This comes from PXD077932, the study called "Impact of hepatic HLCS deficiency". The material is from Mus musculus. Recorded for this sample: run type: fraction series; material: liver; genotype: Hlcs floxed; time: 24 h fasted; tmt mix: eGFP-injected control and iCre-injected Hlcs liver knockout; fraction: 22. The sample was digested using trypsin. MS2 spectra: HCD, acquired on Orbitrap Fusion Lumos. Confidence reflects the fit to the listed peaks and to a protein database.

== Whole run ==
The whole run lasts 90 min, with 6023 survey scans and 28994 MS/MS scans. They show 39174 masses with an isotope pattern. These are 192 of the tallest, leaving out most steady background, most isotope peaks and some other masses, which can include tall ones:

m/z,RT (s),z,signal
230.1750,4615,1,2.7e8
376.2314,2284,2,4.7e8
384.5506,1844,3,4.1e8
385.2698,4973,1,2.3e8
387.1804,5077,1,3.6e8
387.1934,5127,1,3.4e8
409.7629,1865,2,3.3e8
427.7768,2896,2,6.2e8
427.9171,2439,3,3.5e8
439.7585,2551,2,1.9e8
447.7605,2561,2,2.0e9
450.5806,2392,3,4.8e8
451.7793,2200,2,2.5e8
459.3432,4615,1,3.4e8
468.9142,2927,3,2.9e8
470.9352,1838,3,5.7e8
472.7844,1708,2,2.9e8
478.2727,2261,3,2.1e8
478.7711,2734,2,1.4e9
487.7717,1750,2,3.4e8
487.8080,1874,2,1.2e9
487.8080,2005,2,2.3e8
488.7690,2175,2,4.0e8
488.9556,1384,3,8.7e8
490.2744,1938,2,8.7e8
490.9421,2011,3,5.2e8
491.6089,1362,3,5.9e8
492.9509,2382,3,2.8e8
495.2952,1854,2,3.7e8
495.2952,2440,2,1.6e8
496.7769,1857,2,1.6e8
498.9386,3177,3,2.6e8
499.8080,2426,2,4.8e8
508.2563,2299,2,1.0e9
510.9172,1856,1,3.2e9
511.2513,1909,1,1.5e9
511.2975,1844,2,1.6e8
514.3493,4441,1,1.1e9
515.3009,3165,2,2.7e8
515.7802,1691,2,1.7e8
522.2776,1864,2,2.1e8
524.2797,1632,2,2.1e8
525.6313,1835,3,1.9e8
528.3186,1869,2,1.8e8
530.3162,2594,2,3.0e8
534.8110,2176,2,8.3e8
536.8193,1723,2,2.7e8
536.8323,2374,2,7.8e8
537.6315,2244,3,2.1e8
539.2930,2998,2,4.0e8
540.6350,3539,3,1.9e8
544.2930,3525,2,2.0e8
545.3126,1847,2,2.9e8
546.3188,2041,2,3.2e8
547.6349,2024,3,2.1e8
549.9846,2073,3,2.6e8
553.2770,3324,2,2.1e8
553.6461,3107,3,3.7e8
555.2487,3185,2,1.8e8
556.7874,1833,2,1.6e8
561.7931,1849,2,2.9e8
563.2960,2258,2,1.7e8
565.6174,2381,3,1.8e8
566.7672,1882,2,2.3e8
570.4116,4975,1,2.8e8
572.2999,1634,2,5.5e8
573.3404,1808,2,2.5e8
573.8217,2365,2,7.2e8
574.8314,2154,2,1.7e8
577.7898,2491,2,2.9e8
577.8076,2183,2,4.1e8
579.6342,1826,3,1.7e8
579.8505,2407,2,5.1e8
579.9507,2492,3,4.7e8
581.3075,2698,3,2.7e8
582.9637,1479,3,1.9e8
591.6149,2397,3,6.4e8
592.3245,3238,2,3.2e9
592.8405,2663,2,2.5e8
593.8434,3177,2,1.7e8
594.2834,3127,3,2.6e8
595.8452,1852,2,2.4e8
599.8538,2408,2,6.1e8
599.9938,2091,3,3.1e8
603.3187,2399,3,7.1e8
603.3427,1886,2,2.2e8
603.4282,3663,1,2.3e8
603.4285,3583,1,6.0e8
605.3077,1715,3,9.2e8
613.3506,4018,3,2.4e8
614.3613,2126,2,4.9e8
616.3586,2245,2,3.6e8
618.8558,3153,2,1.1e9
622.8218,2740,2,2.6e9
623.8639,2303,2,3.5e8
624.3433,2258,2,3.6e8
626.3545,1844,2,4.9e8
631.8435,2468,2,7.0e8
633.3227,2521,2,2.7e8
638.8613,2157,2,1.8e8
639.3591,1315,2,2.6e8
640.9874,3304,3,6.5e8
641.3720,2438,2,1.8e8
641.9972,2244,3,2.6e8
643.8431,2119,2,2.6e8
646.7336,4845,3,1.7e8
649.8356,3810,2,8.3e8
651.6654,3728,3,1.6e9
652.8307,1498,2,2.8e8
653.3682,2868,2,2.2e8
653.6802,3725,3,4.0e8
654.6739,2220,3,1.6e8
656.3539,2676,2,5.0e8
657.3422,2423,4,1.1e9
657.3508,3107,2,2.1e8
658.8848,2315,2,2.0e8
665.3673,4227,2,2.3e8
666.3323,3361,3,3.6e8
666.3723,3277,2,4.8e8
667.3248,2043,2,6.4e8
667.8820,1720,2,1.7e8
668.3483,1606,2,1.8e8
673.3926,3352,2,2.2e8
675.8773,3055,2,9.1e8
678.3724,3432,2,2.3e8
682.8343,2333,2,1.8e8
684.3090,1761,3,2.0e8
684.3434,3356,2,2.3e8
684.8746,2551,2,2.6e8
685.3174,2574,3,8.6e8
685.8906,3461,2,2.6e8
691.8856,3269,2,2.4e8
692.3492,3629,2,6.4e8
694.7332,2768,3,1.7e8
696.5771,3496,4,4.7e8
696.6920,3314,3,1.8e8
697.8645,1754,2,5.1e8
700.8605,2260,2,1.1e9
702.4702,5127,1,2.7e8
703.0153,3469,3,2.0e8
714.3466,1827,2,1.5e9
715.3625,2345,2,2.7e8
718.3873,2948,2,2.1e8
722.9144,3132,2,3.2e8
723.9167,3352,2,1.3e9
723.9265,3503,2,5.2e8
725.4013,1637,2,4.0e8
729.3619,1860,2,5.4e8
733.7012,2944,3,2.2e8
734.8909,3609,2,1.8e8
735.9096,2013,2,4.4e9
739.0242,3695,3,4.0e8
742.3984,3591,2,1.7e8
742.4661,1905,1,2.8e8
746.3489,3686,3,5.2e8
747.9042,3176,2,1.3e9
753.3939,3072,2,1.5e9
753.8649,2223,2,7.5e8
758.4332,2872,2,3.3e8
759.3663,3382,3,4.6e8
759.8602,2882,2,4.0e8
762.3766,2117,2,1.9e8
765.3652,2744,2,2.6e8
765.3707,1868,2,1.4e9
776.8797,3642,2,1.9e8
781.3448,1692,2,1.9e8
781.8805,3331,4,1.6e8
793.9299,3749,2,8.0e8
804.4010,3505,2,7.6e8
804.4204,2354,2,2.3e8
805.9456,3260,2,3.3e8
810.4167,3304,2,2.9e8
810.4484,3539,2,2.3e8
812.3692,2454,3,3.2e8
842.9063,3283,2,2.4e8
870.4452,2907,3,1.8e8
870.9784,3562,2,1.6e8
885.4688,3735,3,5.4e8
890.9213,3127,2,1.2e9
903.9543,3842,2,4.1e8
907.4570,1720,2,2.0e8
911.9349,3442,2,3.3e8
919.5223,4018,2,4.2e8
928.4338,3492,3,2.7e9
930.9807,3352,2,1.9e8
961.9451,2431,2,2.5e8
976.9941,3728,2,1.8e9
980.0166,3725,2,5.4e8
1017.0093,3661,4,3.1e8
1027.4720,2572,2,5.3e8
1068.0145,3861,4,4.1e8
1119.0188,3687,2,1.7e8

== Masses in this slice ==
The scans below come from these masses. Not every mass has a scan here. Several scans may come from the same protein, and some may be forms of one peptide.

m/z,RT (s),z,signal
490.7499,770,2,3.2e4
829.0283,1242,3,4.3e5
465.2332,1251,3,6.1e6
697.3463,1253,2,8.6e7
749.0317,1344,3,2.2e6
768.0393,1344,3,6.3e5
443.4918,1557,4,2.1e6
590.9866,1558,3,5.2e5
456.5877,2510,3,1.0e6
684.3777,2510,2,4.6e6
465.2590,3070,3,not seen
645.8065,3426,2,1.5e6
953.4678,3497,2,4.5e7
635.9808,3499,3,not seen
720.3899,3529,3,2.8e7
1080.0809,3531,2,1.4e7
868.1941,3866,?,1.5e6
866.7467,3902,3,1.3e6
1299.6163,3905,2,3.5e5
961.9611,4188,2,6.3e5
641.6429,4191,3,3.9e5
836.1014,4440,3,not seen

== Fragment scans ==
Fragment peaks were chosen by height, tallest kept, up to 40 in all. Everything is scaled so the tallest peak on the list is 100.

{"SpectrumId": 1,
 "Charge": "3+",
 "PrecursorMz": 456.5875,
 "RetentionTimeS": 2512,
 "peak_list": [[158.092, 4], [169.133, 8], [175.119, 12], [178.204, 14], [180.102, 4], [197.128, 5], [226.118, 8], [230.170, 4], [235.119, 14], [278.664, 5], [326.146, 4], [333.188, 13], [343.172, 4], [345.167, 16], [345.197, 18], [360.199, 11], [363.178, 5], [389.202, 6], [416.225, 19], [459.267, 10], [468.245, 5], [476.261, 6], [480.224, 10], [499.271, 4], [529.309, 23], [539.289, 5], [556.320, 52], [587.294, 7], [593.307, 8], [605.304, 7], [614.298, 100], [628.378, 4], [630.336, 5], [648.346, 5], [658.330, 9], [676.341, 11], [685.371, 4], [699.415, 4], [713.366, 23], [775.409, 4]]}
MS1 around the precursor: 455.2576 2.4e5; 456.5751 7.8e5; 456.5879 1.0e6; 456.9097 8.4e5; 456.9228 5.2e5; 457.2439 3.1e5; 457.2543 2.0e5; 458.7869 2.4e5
Fragment matches: 175.119 [y1], 360.199 [y3], 459.267 [y4], 556.320 [y5], 278.664 [y5^2], 345.197 [b1], 499.271 [b3], 614.298 [b4], 713.366 [b5], 158.092 [y1-17], 343.172 [y3-17], 539.289 [y5-17], 685.371 [a5], 169.133 [int(VP-28)], 197.128 [int(VP)], 468.245 [int(PGDVV)], 230.170 [cleaved tag]
Putative IDs:
* [TMT6plex]-DPGDVVPVGQR, confident

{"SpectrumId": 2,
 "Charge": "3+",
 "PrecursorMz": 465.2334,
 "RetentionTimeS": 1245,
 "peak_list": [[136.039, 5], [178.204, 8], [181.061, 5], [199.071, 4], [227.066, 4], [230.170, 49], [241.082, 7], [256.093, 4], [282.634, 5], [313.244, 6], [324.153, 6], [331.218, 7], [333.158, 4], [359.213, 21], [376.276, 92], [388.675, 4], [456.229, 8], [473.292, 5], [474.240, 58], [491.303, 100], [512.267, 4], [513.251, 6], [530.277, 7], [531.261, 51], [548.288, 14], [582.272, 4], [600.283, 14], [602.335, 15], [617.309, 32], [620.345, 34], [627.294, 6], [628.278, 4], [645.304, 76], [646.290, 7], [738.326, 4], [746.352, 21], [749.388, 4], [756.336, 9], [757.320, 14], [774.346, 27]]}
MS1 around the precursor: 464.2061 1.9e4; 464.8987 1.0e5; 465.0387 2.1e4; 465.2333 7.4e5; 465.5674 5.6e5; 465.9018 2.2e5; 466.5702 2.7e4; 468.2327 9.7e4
Fragment matches: 376.276 [y1], 491.303 [y2], 620.345 [y3], 749.388 [y4], 359.213 [b1], 474.240 [b2], 531.261 [b3], 645.304 [b4], 774.346 [b5], 473.292 [y2-18], 602.335 [y3-18], 456.229 [b2-18], 513.251 [b3-18], 627.294 [b4-18], 628.278 [b4-17], 756.336 [b5-18], 757.320 [b5-17], 331.218 [a1], 617.309 [a4], 746.352 [a5], 230.170 [cleaved tag]
Putative IDs:
* [TMT6plex]-EDGNEEDK[TMT6plex], confident

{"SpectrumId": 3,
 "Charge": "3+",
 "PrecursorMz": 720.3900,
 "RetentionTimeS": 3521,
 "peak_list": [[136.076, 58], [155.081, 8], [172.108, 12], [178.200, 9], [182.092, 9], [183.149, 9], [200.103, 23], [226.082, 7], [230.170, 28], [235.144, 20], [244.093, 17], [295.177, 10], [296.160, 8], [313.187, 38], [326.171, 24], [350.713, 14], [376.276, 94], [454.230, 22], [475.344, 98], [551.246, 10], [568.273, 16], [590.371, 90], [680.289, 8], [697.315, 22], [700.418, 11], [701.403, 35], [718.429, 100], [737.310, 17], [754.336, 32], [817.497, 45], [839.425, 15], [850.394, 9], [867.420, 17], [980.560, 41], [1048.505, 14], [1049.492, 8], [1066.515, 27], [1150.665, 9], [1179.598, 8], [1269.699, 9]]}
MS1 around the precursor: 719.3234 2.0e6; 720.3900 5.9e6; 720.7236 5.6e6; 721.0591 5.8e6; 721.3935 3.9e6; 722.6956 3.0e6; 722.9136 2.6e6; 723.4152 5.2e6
Fragment matches: 376.276 [y1], 475.344 [y2], 590.371 [y3], 718.429 [y4], 817.497 [y5], 980.560 [y6], 1150.665 [y8], 200.103 [b2], 313.187 [b3], 1066.515 [b10], 1179.598 [b11], 700.418 [y4-18], 701.403 [y4-17], 350.713 [y4-18^2], 182.092 [b2-18], 295.177 [b3-18], 296.160 [b3-17], 1048.505 [b10-18], 1049.492 [b10-17], 172.108 [a2], 244.093 [int(DQ)], 326.171 [int(PLD)], 454.230 [int(PLDQ)], 568.273 [int(PLDQN)], 697.315 [int(PLDQNE)], 136.076 [imm Y], 230.170 [cleaved tag]
Putative IDs:
* QAIPLDQNEGIYVQDVK[TMT6plex], confident

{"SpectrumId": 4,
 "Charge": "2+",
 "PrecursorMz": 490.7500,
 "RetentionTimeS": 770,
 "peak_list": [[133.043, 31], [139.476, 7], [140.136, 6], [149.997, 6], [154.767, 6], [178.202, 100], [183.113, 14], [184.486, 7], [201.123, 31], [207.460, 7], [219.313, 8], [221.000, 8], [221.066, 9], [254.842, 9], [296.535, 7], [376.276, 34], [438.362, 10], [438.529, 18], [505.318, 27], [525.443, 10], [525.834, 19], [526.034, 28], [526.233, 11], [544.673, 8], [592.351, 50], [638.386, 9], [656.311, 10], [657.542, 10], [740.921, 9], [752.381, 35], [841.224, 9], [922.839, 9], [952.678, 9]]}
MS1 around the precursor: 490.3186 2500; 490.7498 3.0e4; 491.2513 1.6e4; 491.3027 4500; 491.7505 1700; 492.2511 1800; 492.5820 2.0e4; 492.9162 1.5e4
Fragment matches: no ion series assigned
Putative IDs: no reliable match

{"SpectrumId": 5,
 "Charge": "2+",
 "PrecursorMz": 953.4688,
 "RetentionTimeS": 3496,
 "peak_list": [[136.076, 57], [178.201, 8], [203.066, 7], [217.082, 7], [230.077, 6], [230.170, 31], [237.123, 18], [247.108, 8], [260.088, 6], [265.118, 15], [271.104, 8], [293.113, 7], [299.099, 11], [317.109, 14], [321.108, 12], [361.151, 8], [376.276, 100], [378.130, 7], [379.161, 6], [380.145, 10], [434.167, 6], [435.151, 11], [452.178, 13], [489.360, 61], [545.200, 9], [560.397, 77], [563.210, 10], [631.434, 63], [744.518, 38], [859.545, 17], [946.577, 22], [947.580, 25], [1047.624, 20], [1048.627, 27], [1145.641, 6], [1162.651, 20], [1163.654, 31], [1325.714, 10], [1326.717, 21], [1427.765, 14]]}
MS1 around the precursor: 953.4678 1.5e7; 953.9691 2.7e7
Fragment matches: 376.276 [y1], 489.360 [y2], 560.397 [y3], 631.434 [y4], 744.518 [y5], 859.545 [y6], 946.577 [y7], 1047.624 [y8], 1162.651 [y9], 1325.714 [y10], 203.066 [b2], 260.088 [b3], 317.109 [b4], 299.099 [b4-18], 563.210 [b6-18], 217.082 [int(DT)], 230.077 [int(DGG)], 237.123 [int(YT-28)], 247.108 [int(YT-18)], 265.118 [int(YT)], 379.161 [int(GGYT)], 380.145 [int(TYD)], 136.076 [imm Y], 230.170 [cleaved tag], 947.580 [y7 M+1]
Putative IDs:
* SDGGYTYDTSDLAAIK[TMT6plex], confident

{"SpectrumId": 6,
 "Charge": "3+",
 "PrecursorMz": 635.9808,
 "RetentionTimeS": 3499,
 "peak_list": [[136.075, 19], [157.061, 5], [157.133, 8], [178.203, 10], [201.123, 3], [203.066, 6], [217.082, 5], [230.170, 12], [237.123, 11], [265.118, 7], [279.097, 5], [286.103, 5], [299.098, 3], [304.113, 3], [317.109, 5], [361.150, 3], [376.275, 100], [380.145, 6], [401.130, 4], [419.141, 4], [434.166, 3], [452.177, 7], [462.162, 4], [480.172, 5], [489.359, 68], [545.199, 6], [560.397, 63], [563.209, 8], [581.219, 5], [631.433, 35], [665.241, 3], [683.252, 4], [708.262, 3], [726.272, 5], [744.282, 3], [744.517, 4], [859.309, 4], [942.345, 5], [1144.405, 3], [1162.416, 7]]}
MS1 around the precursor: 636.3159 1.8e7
The same neutral mass as scan 5, at another charge and at about the same time. The peaks in common include that scan's b2, b4, y1, y2, y3, y4 and y5.
Fragment matches: 376.275 [y1], 489.359 [y2], 560.397 [y3], 631.433 [y4], 744.517 [y5], 203.066 [b2], 317.109 [b4], 480.172 [b5], 581.219 [b6], 744.282 [b7], 859.309 [b8], 1162.416 [b11], 299.098 [b4-18], 462.162 [b5-18], 563.209 [b6-18], 726.272 [b7-18], 942.345 [b9-18], 1144.405 [b11-18], 452.177 [a5], 217.082 [int(DT)], 237.123 [int(YT-28)], 265.118 [int(YT)], 279.097 [int(YD)], 286.103 [int(DTS-18)], 304.113 [int(DTS)], 380.145 [int(TYD)], 419.141 [int(DTSD)], 136.075 [imm Y], 230.170 [cleaved tag]
Putative IDs:
* SDGGYTYDTSDLAAIK[TMT6plex], confident

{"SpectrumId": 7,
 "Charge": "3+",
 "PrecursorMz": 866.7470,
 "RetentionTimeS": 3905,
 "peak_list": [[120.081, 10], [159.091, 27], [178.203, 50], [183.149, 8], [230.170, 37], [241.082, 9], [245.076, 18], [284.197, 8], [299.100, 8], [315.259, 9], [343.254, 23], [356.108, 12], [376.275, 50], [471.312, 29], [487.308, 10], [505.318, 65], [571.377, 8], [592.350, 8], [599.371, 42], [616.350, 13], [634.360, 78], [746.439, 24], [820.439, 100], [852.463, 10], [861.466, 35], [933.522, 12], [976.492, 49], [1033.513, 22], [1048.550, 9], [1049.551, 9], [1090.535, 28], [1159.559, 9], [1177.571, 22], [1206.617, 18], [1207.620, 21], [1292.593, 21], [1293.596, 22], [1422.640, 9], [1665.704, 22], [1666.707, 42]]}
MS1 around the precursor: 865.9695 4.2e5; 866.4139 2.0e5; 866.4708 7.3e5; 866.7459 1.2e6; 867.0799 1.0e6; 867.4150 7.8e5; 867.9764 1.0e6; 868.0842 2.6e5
Fragment matches: 376.275 [y1], 505.318 [y2], 634.360 [y3], 820.439 [y4], 933.522 [y5], 1048.550 [y6], 343.254 [b1], 471.312 [b2], 599.371 [b3], 746.439 [b4], 861.466 [b5], 976.492 [b6], 1033.513 [b7], 1090.535 [b8], 1177.571 [b9], 1292.593 [b10], 1665.704 [b13], 487.308 [y2-18], 616.350 [y3-18], 1159.559 [b9-18], 315.259 [a1], 571.377 [a3], 245.076 [int(DE)], 120.081 [imm F], 159.091 [imm W], 230.170 [cleaved tag], 1049.551 [y6 M+1], 1293.596 [b10 M+1], 1666.707 [b13 M+1]
Putative IDs:
* [TMT6plex]-IQQFDDGGSDEEDIWEEK[TMT6plex], confident

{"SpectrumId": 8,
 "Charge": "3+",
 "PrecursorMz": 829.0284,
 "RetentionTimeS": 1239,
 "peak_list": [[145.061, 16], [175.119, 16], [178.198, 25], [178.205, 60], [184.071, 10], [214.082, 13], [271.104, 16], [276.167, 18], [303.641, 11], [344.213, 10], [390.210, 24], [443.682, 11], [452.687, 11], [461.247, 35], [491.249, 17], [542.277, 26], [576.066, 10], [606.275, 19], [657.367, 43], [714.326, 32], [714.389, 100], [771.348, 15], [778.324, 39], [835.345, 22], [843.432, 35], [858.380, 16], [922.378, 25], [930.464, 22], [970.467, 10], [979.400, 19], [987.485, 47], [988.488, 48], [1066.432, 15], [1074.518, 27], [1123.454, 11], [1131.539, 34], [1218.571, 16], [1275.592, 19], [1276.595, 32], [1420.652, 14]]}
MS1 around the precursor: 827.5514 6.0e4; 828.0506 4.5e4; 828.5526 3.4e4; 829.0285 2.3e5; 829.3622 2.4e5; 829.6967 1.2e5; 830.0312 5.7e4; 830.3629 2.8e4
Fragment matches: 175.119 [y1], 276.167 [y2], 390.210 [y3], 461.247 [y4], 657.367 [y6], 714.389 [y7], 843.432 [y8], 930.464 [y9], 987.485 [y10], 1074.518 [y11], 1131.539 [y12], 1218.571 [y13], 1275.592 [y14], 344.213 [b2], 491.249 [b3], 606.275 [b4], 778.324 [b6], 835.345 [b7], 922.378 [b8], 979.400 [b9], 1066.432 [b10], 1123.454 [b11], 970.467 [y10-17], 542.277 [b4-64], 714.326 [b6-64], 771.348 [b7-64], 858.380 [b8-64], 145.061 [int(GS)], 988.488 [y10 M+1]
Putative IDs:
* [TMT6plex]-GGM[Oxidation]DGDGSGSGSGSGSGSEGPVANTR, confident

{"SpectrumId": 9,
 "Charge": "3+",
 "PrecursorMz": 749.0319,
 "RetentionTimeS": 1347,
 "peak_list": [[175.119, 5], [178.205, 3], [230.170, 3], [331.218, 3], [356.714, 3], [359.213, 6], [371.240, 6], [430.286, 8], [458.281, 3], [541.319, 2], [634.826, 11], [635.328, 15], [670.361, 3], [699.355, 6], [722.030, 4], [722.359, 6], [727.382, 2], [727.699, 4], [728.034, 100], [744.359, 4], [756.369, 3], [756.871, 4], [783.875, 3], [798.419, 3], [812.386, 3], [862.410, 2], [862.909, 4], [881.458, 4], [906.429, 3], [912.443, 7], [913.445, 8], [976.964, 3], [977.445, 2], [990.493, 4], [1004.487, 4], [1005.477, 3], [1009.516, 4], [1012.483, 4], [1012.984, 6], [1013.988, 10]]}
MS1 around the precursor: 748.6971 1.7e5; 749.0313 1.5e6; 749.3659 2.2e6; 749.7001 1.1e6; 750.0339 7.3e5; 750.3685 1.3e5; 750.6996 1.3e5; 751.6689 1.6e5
Fragment matches: 175.119 [y1], 371.240 [y3], 356.714 [y6^2], 634.826 [y12^2], 756.369 [y15^2], 359.213 [b1], 458.281 [b2], 862.410 [b6], 977.445 [b7], 881.458 [y8-17], 1009.516 [y10-17], 541.319 [b3-64], 670.361 [b4-64], 727.382 [b5-64], 798.419 [b6-64], 913.445 [b7-64], 331.218 [a1], 430.286 [a2], 727.699 [p-64^3], 230.170 [cleaved tag], 635.328 [y12^2 M+1], 756.871 [y15^2 M+1]
Putative IDs:
* [TMT6plex]-EVM[Oxidation]EGADNQGAGEQGRPVR, fairly confident

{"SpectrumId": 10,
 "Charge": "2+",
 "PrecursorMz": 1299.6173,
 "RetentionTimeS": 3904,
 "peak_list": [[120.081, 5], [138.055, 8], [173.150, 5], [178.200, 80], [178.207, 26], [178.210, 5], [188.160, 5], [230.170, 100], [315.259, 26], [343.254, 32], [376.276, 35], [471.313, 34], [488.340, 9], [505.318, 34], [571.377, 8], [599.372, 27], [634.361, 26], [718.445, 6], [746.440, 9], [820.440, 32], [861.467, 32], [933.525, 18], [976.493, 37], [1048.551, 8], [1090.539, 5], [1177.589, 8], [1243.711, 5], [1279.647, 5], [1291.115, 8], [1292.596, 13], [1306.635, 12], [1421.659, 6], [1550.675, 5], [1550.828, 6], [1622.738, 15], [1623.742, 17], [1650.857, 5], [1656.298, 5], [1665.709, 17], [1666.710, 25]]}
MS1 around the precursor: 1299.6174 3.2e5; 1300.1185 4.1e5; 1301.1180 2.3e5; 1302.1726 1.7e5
Same neutral mass as scan 7, in a different charge state and at about the same time. Shared peaks include that scan's b10, b13, y1, y2, y3, y4, y5 and y6.
Fragment matches: 376.276 [y1], 505.318 [y2], 634.361 [y3], 820.440 [y4], 933.525 [y5], 1048.551 [y6], 1306.635 [y8], 1622.738 [y12], 343.254 [b1], 471.313 [b2], 599.372 [b3], 746.440 [b4], 861.467 [b5], 976.493 [b6], 1090.539 [b8], 1292.596 [b10], 1550.675 [b12], 1665.709 [b13], 315.259 [a1], 571.377 [a3], 718.445 [a4], 1291.115 [p-17^2], 120.081 [imm F], 230.170 [cleaved tag], 1623.742 [y12 M+1], 1666.710 [b13 M+1]
Putative IDs:
* [TMT6plex]-IQQFDDGGSDEEDIWEEK[TMT6plex], confident

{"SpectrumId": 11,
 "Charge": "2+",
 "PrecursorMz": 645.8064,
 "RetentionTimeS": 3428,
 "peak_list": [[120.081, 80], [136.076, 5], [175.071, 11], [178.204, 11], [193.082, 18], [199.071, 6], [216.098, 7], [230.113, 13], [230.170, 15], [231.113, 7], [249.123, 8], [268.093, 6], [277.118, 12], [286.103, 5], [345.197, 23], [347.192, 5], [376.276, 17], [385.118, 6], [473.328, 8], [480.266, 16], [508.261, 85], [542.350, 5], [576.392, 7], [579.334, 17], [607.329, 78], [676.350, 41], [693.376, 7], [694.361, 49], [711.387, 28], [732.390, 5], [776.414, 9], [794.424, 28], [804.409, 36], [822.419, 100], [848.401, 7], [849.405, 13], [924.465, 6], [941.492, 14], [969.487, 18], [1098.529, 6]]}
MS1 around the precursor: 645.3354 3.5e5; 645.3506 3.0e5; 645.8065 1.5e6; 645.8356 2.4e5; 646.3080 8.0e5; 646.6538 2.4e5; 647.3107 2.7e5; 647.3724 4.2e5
Fragment matches: 193.082 [y2], 345.197 [b1], 508.261 [b2], 607.329 [b3], 694.361 [b4], 822.419 [b5], 969.487 [b6], 1098.529 [b7], 175.071 [y2-18], 676.350 [b4-18], 804.409 [b5-18], 480.266 [a2], 579.334 [a3], 794.424 [a5], 941.492 [a6], 216.098 [int(SQ)], 249.123 [int(FE-28)], 277.118 [int(FE)], 120.081 [imm F], 136.076 [imm Y], 230.170 [cleaved tag]
Putative IDs:
* [TMT6plex]-DYVSQFESS, confident

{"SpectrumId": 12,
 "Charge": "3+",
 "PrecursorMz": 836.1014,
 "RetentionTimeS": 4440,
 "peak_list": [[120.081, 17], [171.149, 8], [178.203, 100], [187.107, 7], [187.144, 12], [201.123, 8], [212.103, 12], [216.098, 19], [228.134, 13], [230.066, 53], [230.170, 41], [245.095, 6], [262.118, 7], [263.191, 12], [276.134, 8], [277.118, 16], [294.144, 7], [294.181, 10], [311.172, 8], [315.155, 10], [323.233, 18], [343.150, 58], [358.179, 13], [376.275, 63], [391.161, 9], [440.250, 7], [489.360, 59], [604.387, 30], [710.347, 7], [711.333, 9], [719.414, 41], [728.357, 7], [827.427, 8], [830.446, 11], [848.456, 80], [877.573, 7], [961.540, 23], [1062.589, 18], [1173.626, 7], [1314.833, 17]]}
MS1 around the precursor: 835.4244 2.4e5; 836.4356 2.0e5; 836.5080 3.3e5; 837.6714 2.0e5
Fragment matches: 376.275 [y1], 489.360 [y2], 604.387 [y3], 719.414 [y4], 848.456 [y5], 961.540 [y6], 1062.589 [y7], 187.107 [b2], 728.357 [b7], 827.427 [b8], 294.181 [y3-17^2], 830.446 [y5-18], 1173.626 [y8-17], 710.347 [b7-18], 711.333 [b7-17], 228.134 [int(NL)], 262.118 [int(NF)], 277.118 [int(FE)], 391.161 [int(NFE)], 120.081 [imm F], 230.170 [cleaved tag]
Putative IDs:
* VSANLENVNFEVQTIEDDLK[TMT6plex], confident

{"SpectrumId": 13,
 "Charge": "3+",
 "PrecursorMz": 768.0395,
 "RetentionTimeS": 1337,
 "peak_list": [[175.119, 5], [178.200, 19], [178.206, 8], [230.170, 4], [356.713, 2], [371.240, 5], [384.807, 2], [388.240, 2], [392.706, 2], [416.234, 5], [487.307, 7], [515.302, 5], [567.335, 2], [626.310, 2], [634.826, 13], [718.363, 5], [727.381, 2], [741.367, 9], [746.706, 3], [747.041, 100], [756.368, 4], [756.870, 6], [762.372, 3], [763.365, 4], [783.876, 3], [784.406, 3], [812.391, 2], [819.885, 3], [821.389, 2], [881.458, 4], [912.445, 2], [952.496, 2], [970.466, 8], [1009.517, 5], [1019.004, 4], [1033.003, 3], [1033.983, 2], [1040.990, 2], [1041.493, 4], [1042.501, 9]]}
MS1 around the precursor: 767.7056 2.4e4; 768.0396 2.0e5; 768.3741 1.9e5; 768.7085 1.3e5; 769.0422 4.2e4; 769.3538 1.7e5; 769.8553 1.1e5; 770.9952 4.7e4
Relative to scan 9, this peptide measures about 57.02 Da heavier. The two peak together, so the shorter may have broken off the longer in the ion source. Shared peaks include that scan's y1, y3, y6^2, y12^2 and y15^2. Moved by the same mass: that scan's b1 to 416.234 (b2 here), b2 to 515.302 (b3 here).
Fragment matches: 175.119 [y1], 371.240 [y3], 356.713 [y6^2], 634.826 [y12^2], 756.368 [y15^2], 416.234 [b2], 515.302 [b3], 567.335 [y5-17], 881.458 [y8-17], 952.496 [y9-17], 1009.517 [y10-17], 626.310 [y12-17^2], 727.381 [b5-64], 784.406 [b6-64], 970.466 [b8-64], 388.240 [a2], 487.307 [a3], 746.706 [p-64^3], 230.170 [cleaved tag], 756.870 [y15^2 M+1]
Putative IDs:
* [TMT6plex]-GEVM[Oxidation]EGADNQGAGEQGRPVR, fairly confident

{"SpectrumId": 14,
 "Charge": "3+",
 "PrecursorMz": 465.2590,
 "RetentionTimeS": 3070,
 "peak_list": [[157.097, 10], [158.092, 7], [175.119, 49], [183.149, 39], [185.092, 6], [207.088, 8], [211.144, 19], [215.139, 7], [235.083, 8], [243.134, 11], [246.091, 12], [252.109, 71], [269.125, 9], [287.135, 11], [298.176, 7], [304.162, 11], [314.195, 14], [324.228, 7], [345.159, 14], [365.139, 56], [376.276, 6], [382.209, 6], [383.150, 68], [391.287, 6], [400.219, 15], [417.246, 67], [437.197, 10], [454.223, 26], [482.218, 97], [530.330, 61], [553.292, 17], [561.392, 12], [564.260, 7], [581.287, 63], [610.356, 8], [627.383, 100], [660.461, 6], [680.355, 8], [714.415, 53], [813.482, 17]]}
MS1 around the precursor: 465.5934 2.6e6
Fragment matches: 175.119 [y1], 304.162 [y2], 417.246 [y3], 530.330 [y4], 627.383 [y5], 314.195 [y5^2], 714.415 [y6], 813.482 [y7], 252.109 [b2], 383.150 [b3], 482.218 [b4], 581.287 [b5], 680.355 [b6], 158.092 [y1-17], 287.135 [y2-17], 400.219 [y3-17], 610.356 [y5-17], 235.083 [b2-17], 365.139 [b3-18], 564.260 [b5-17], 454.223 [a4], 553.292 [a5], 157.097 [int(SP-28)], 183.149 [int(PI-28)], 185.092 [int(SP)], 211.144 [int(PI)], 215.139 [int(LE-28)], 243.134 [int(LE)], 246.091 [int(NM)], 298.176 [int(SPI)], 324.228 [int(PIL)], 345.159 [int(NMV)]
Putative IDs:
* HNMVVVSPILER, confident

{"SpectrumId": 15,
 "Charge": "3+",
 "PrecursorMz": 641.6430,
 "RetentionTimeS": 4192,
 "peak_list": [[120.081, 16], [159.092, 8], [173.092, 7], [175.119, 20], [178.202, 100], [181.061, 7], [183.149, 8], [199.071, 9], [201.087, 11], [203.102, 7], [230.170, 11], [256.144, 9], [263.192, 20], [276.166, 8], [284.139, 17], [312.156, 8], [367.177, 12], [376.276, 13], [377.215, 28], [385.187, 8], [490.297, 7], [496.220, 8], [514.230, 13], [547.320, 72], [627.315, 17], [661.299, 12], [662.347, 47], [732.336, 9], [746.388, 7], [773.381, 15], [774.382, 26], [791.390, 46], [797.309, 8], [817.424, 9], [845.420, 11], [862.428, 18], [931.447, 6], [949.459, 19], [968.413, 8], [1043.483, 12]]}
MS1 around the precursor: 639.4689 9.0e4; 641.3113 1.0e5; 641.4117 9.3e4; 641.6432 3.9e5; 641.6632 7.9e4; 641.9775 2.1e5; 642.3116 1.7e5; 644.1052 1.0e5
Fragment matches: 175.119 [y1], 276.166 [y2], 377.215 [y3], 490.297 [y4], 547.320 [y5], 662.347 [y6], 791.390 [y7], 862.428 [y8], 949.459 [y9], 627.315 [b5], 774.382 [b6], 845.420 [b7], 773.381 [y7-18], 931.447 [y9-18], 1043.483 [b9-18], 183.149 [a2], 746.388 [a6], 817.424 [a7], 173.092 [int(AE-28)], 201.087 [int(AE)], 203.102 [int(TT)], 256.144 [int(PW-28)], 284.139 [int(PW)], 367.177 [int(PWT-18)], 385.187 [int(PWT)], 514.230 [int(PWTE)], 661.299 [int(PWTEF)], 732.336 [int(PWTEFA)], 120.081 [imm F], 159.092 [imm W]
Putative IDs:
* LPWTEFAESAEDGLTTR, confident

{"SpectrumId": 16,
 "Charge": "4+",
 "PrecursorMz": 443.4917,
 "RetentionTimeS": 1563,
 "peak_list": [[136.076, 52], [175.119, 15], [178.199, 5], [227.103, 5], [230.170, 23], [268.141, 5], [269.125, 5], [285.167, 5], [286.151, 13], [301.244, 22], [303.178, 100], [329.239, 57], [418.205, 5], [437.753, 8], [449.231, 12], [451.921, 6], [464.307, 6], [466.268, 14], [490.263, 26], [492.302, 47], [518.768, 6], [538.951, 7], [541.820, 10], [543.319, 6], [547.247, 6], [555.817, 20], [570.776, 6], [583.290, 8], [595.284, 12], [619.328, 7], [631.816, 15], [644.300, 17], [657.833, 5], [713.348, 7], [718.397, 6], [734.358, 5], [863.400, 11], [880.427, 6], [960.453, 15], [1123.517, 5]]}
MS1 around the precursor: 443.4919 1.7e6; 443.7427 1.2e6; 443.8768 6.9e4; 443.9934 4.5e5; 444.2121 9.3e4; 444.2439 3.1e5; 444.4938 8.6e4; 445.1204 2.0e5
Fragment matches: 175.119 [y1], 303.178 [y2], 418.205 [y3], 547.247 [y4], 644.300 [y5], 449.231 [y7^2], 329.239 [b1], 492.302 [b2], 718.397 [b4], 437.753 [b5^2], 451.921 [b9^3], 490.263 [b10^3], 285.167 [y2-18], 286.151 [y2-17], 880.427 [y7-17], 518.768 [y8-17^2], 583.290 [y9-17^2], 631.816 [y10-17^2], 713.348 [y11-17^2], 555.817 [b7-17^2], 301.244 [a1], 464.307 [a2], 227.103 [int(PE)], 595.284 [int(PRPED)], 136.076 [imm Y], 230.170 [cleaved tag]
Putative IDs:
* [TMT6plex]-VYPERPRPEDQR, confident

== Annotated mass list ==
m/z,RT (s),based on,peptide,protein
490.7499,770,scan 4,unknown,-
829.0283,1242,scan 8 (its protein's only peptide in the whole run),[TMT6plex]-GGM[Oxidation]DGDGSGSGSGSGSGSEGPVANTR,Phf3 (rests on one peptide)
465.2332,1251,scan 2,[TMT6plex]-EDGNEEDK[TMT6plex],Ybx1
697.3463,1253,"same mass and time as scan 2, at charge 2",[TMT6plex]-EDGNEEDK[TMT6plex],Ybx1
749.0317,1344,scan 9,[TMT6plex]-EVM[Oxidation]EGADNQGAGEQGRPVR,Ybx1
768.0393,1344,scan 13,[TMT6plex]-GEVM[Oxidation]EGADNQGAGEQGRPVR,Ybx1
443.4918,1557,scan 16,[TMT6plex]-VYPERPRPEDQR,Herpud1
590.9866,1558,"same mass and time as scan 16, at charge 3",[TMT6plex]-VYPERPRPEDQR,Herpud1
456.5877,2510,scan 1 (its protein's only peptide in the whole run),[TMT6plex]-DPGDVVPVGQR,Itm2b (rests on one peptide)
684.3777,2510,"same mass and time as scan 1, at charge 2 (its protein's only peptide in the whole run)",[TMT6plex]-DPGDVVPVGQR,Itm2b (rests on one peptide)
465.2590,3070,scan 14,HNMVVVSPILER,Upb1
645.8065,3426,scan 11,[TMT6plex]-DYVSQFESS,Apoa1
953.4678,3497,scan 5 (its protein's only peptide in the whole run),SDGGYTYDTSDLAAIK[TMT6plex],Rars1 (rests on one peptide)
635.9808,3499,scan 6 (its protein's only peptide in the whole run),SDGGYTYDTSDLAAIK[TMT6plex],Rars1 (rests on one peptide)
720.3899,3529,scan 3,QAIPLDQNEGIYVQDVK[TMT6plex],Mvp
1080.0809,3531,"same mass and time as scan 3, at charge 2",QAIPLDQNEGIYVQDVK[TMT6plex],Mvp
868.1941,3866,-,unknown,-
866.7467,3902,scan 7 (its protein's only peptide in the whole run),[TMT6plex]-IQQFDDGGSDEEDIWEEK[TMT6plex],Ppp6r3 (rests on one peptide)
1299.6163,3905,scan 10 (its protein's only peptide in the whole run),[TMT6plex]-IQQFDDGGSDEEDIWEEK[TMT6plex],Ppp6r3 (rests on one peptide)
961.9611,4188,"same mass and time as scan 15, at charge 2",LPWTEFAESAEDGLTTR,Upb1
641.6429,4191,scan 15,LPWTEFAESAEDGLTTR,Upb1
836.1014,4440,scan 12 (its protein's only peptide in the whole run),VSANLENVNFEVQTIEDDLK[TMT6plex],C6 (rests on one peptide)

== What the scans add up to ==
- Scans 2, 9 and 13: 3 peptides of Y-box-binding protein 1 (Ybx1, P62960). These scans cover residues 213-232 and 255-262 of its 322 residues.
- Scans 14 and 15: 2 peptides of Beta-ureidopropionase (Upb1, Q8VC97). These scans cover residues 133-149 and 158-169 of its 393 residues.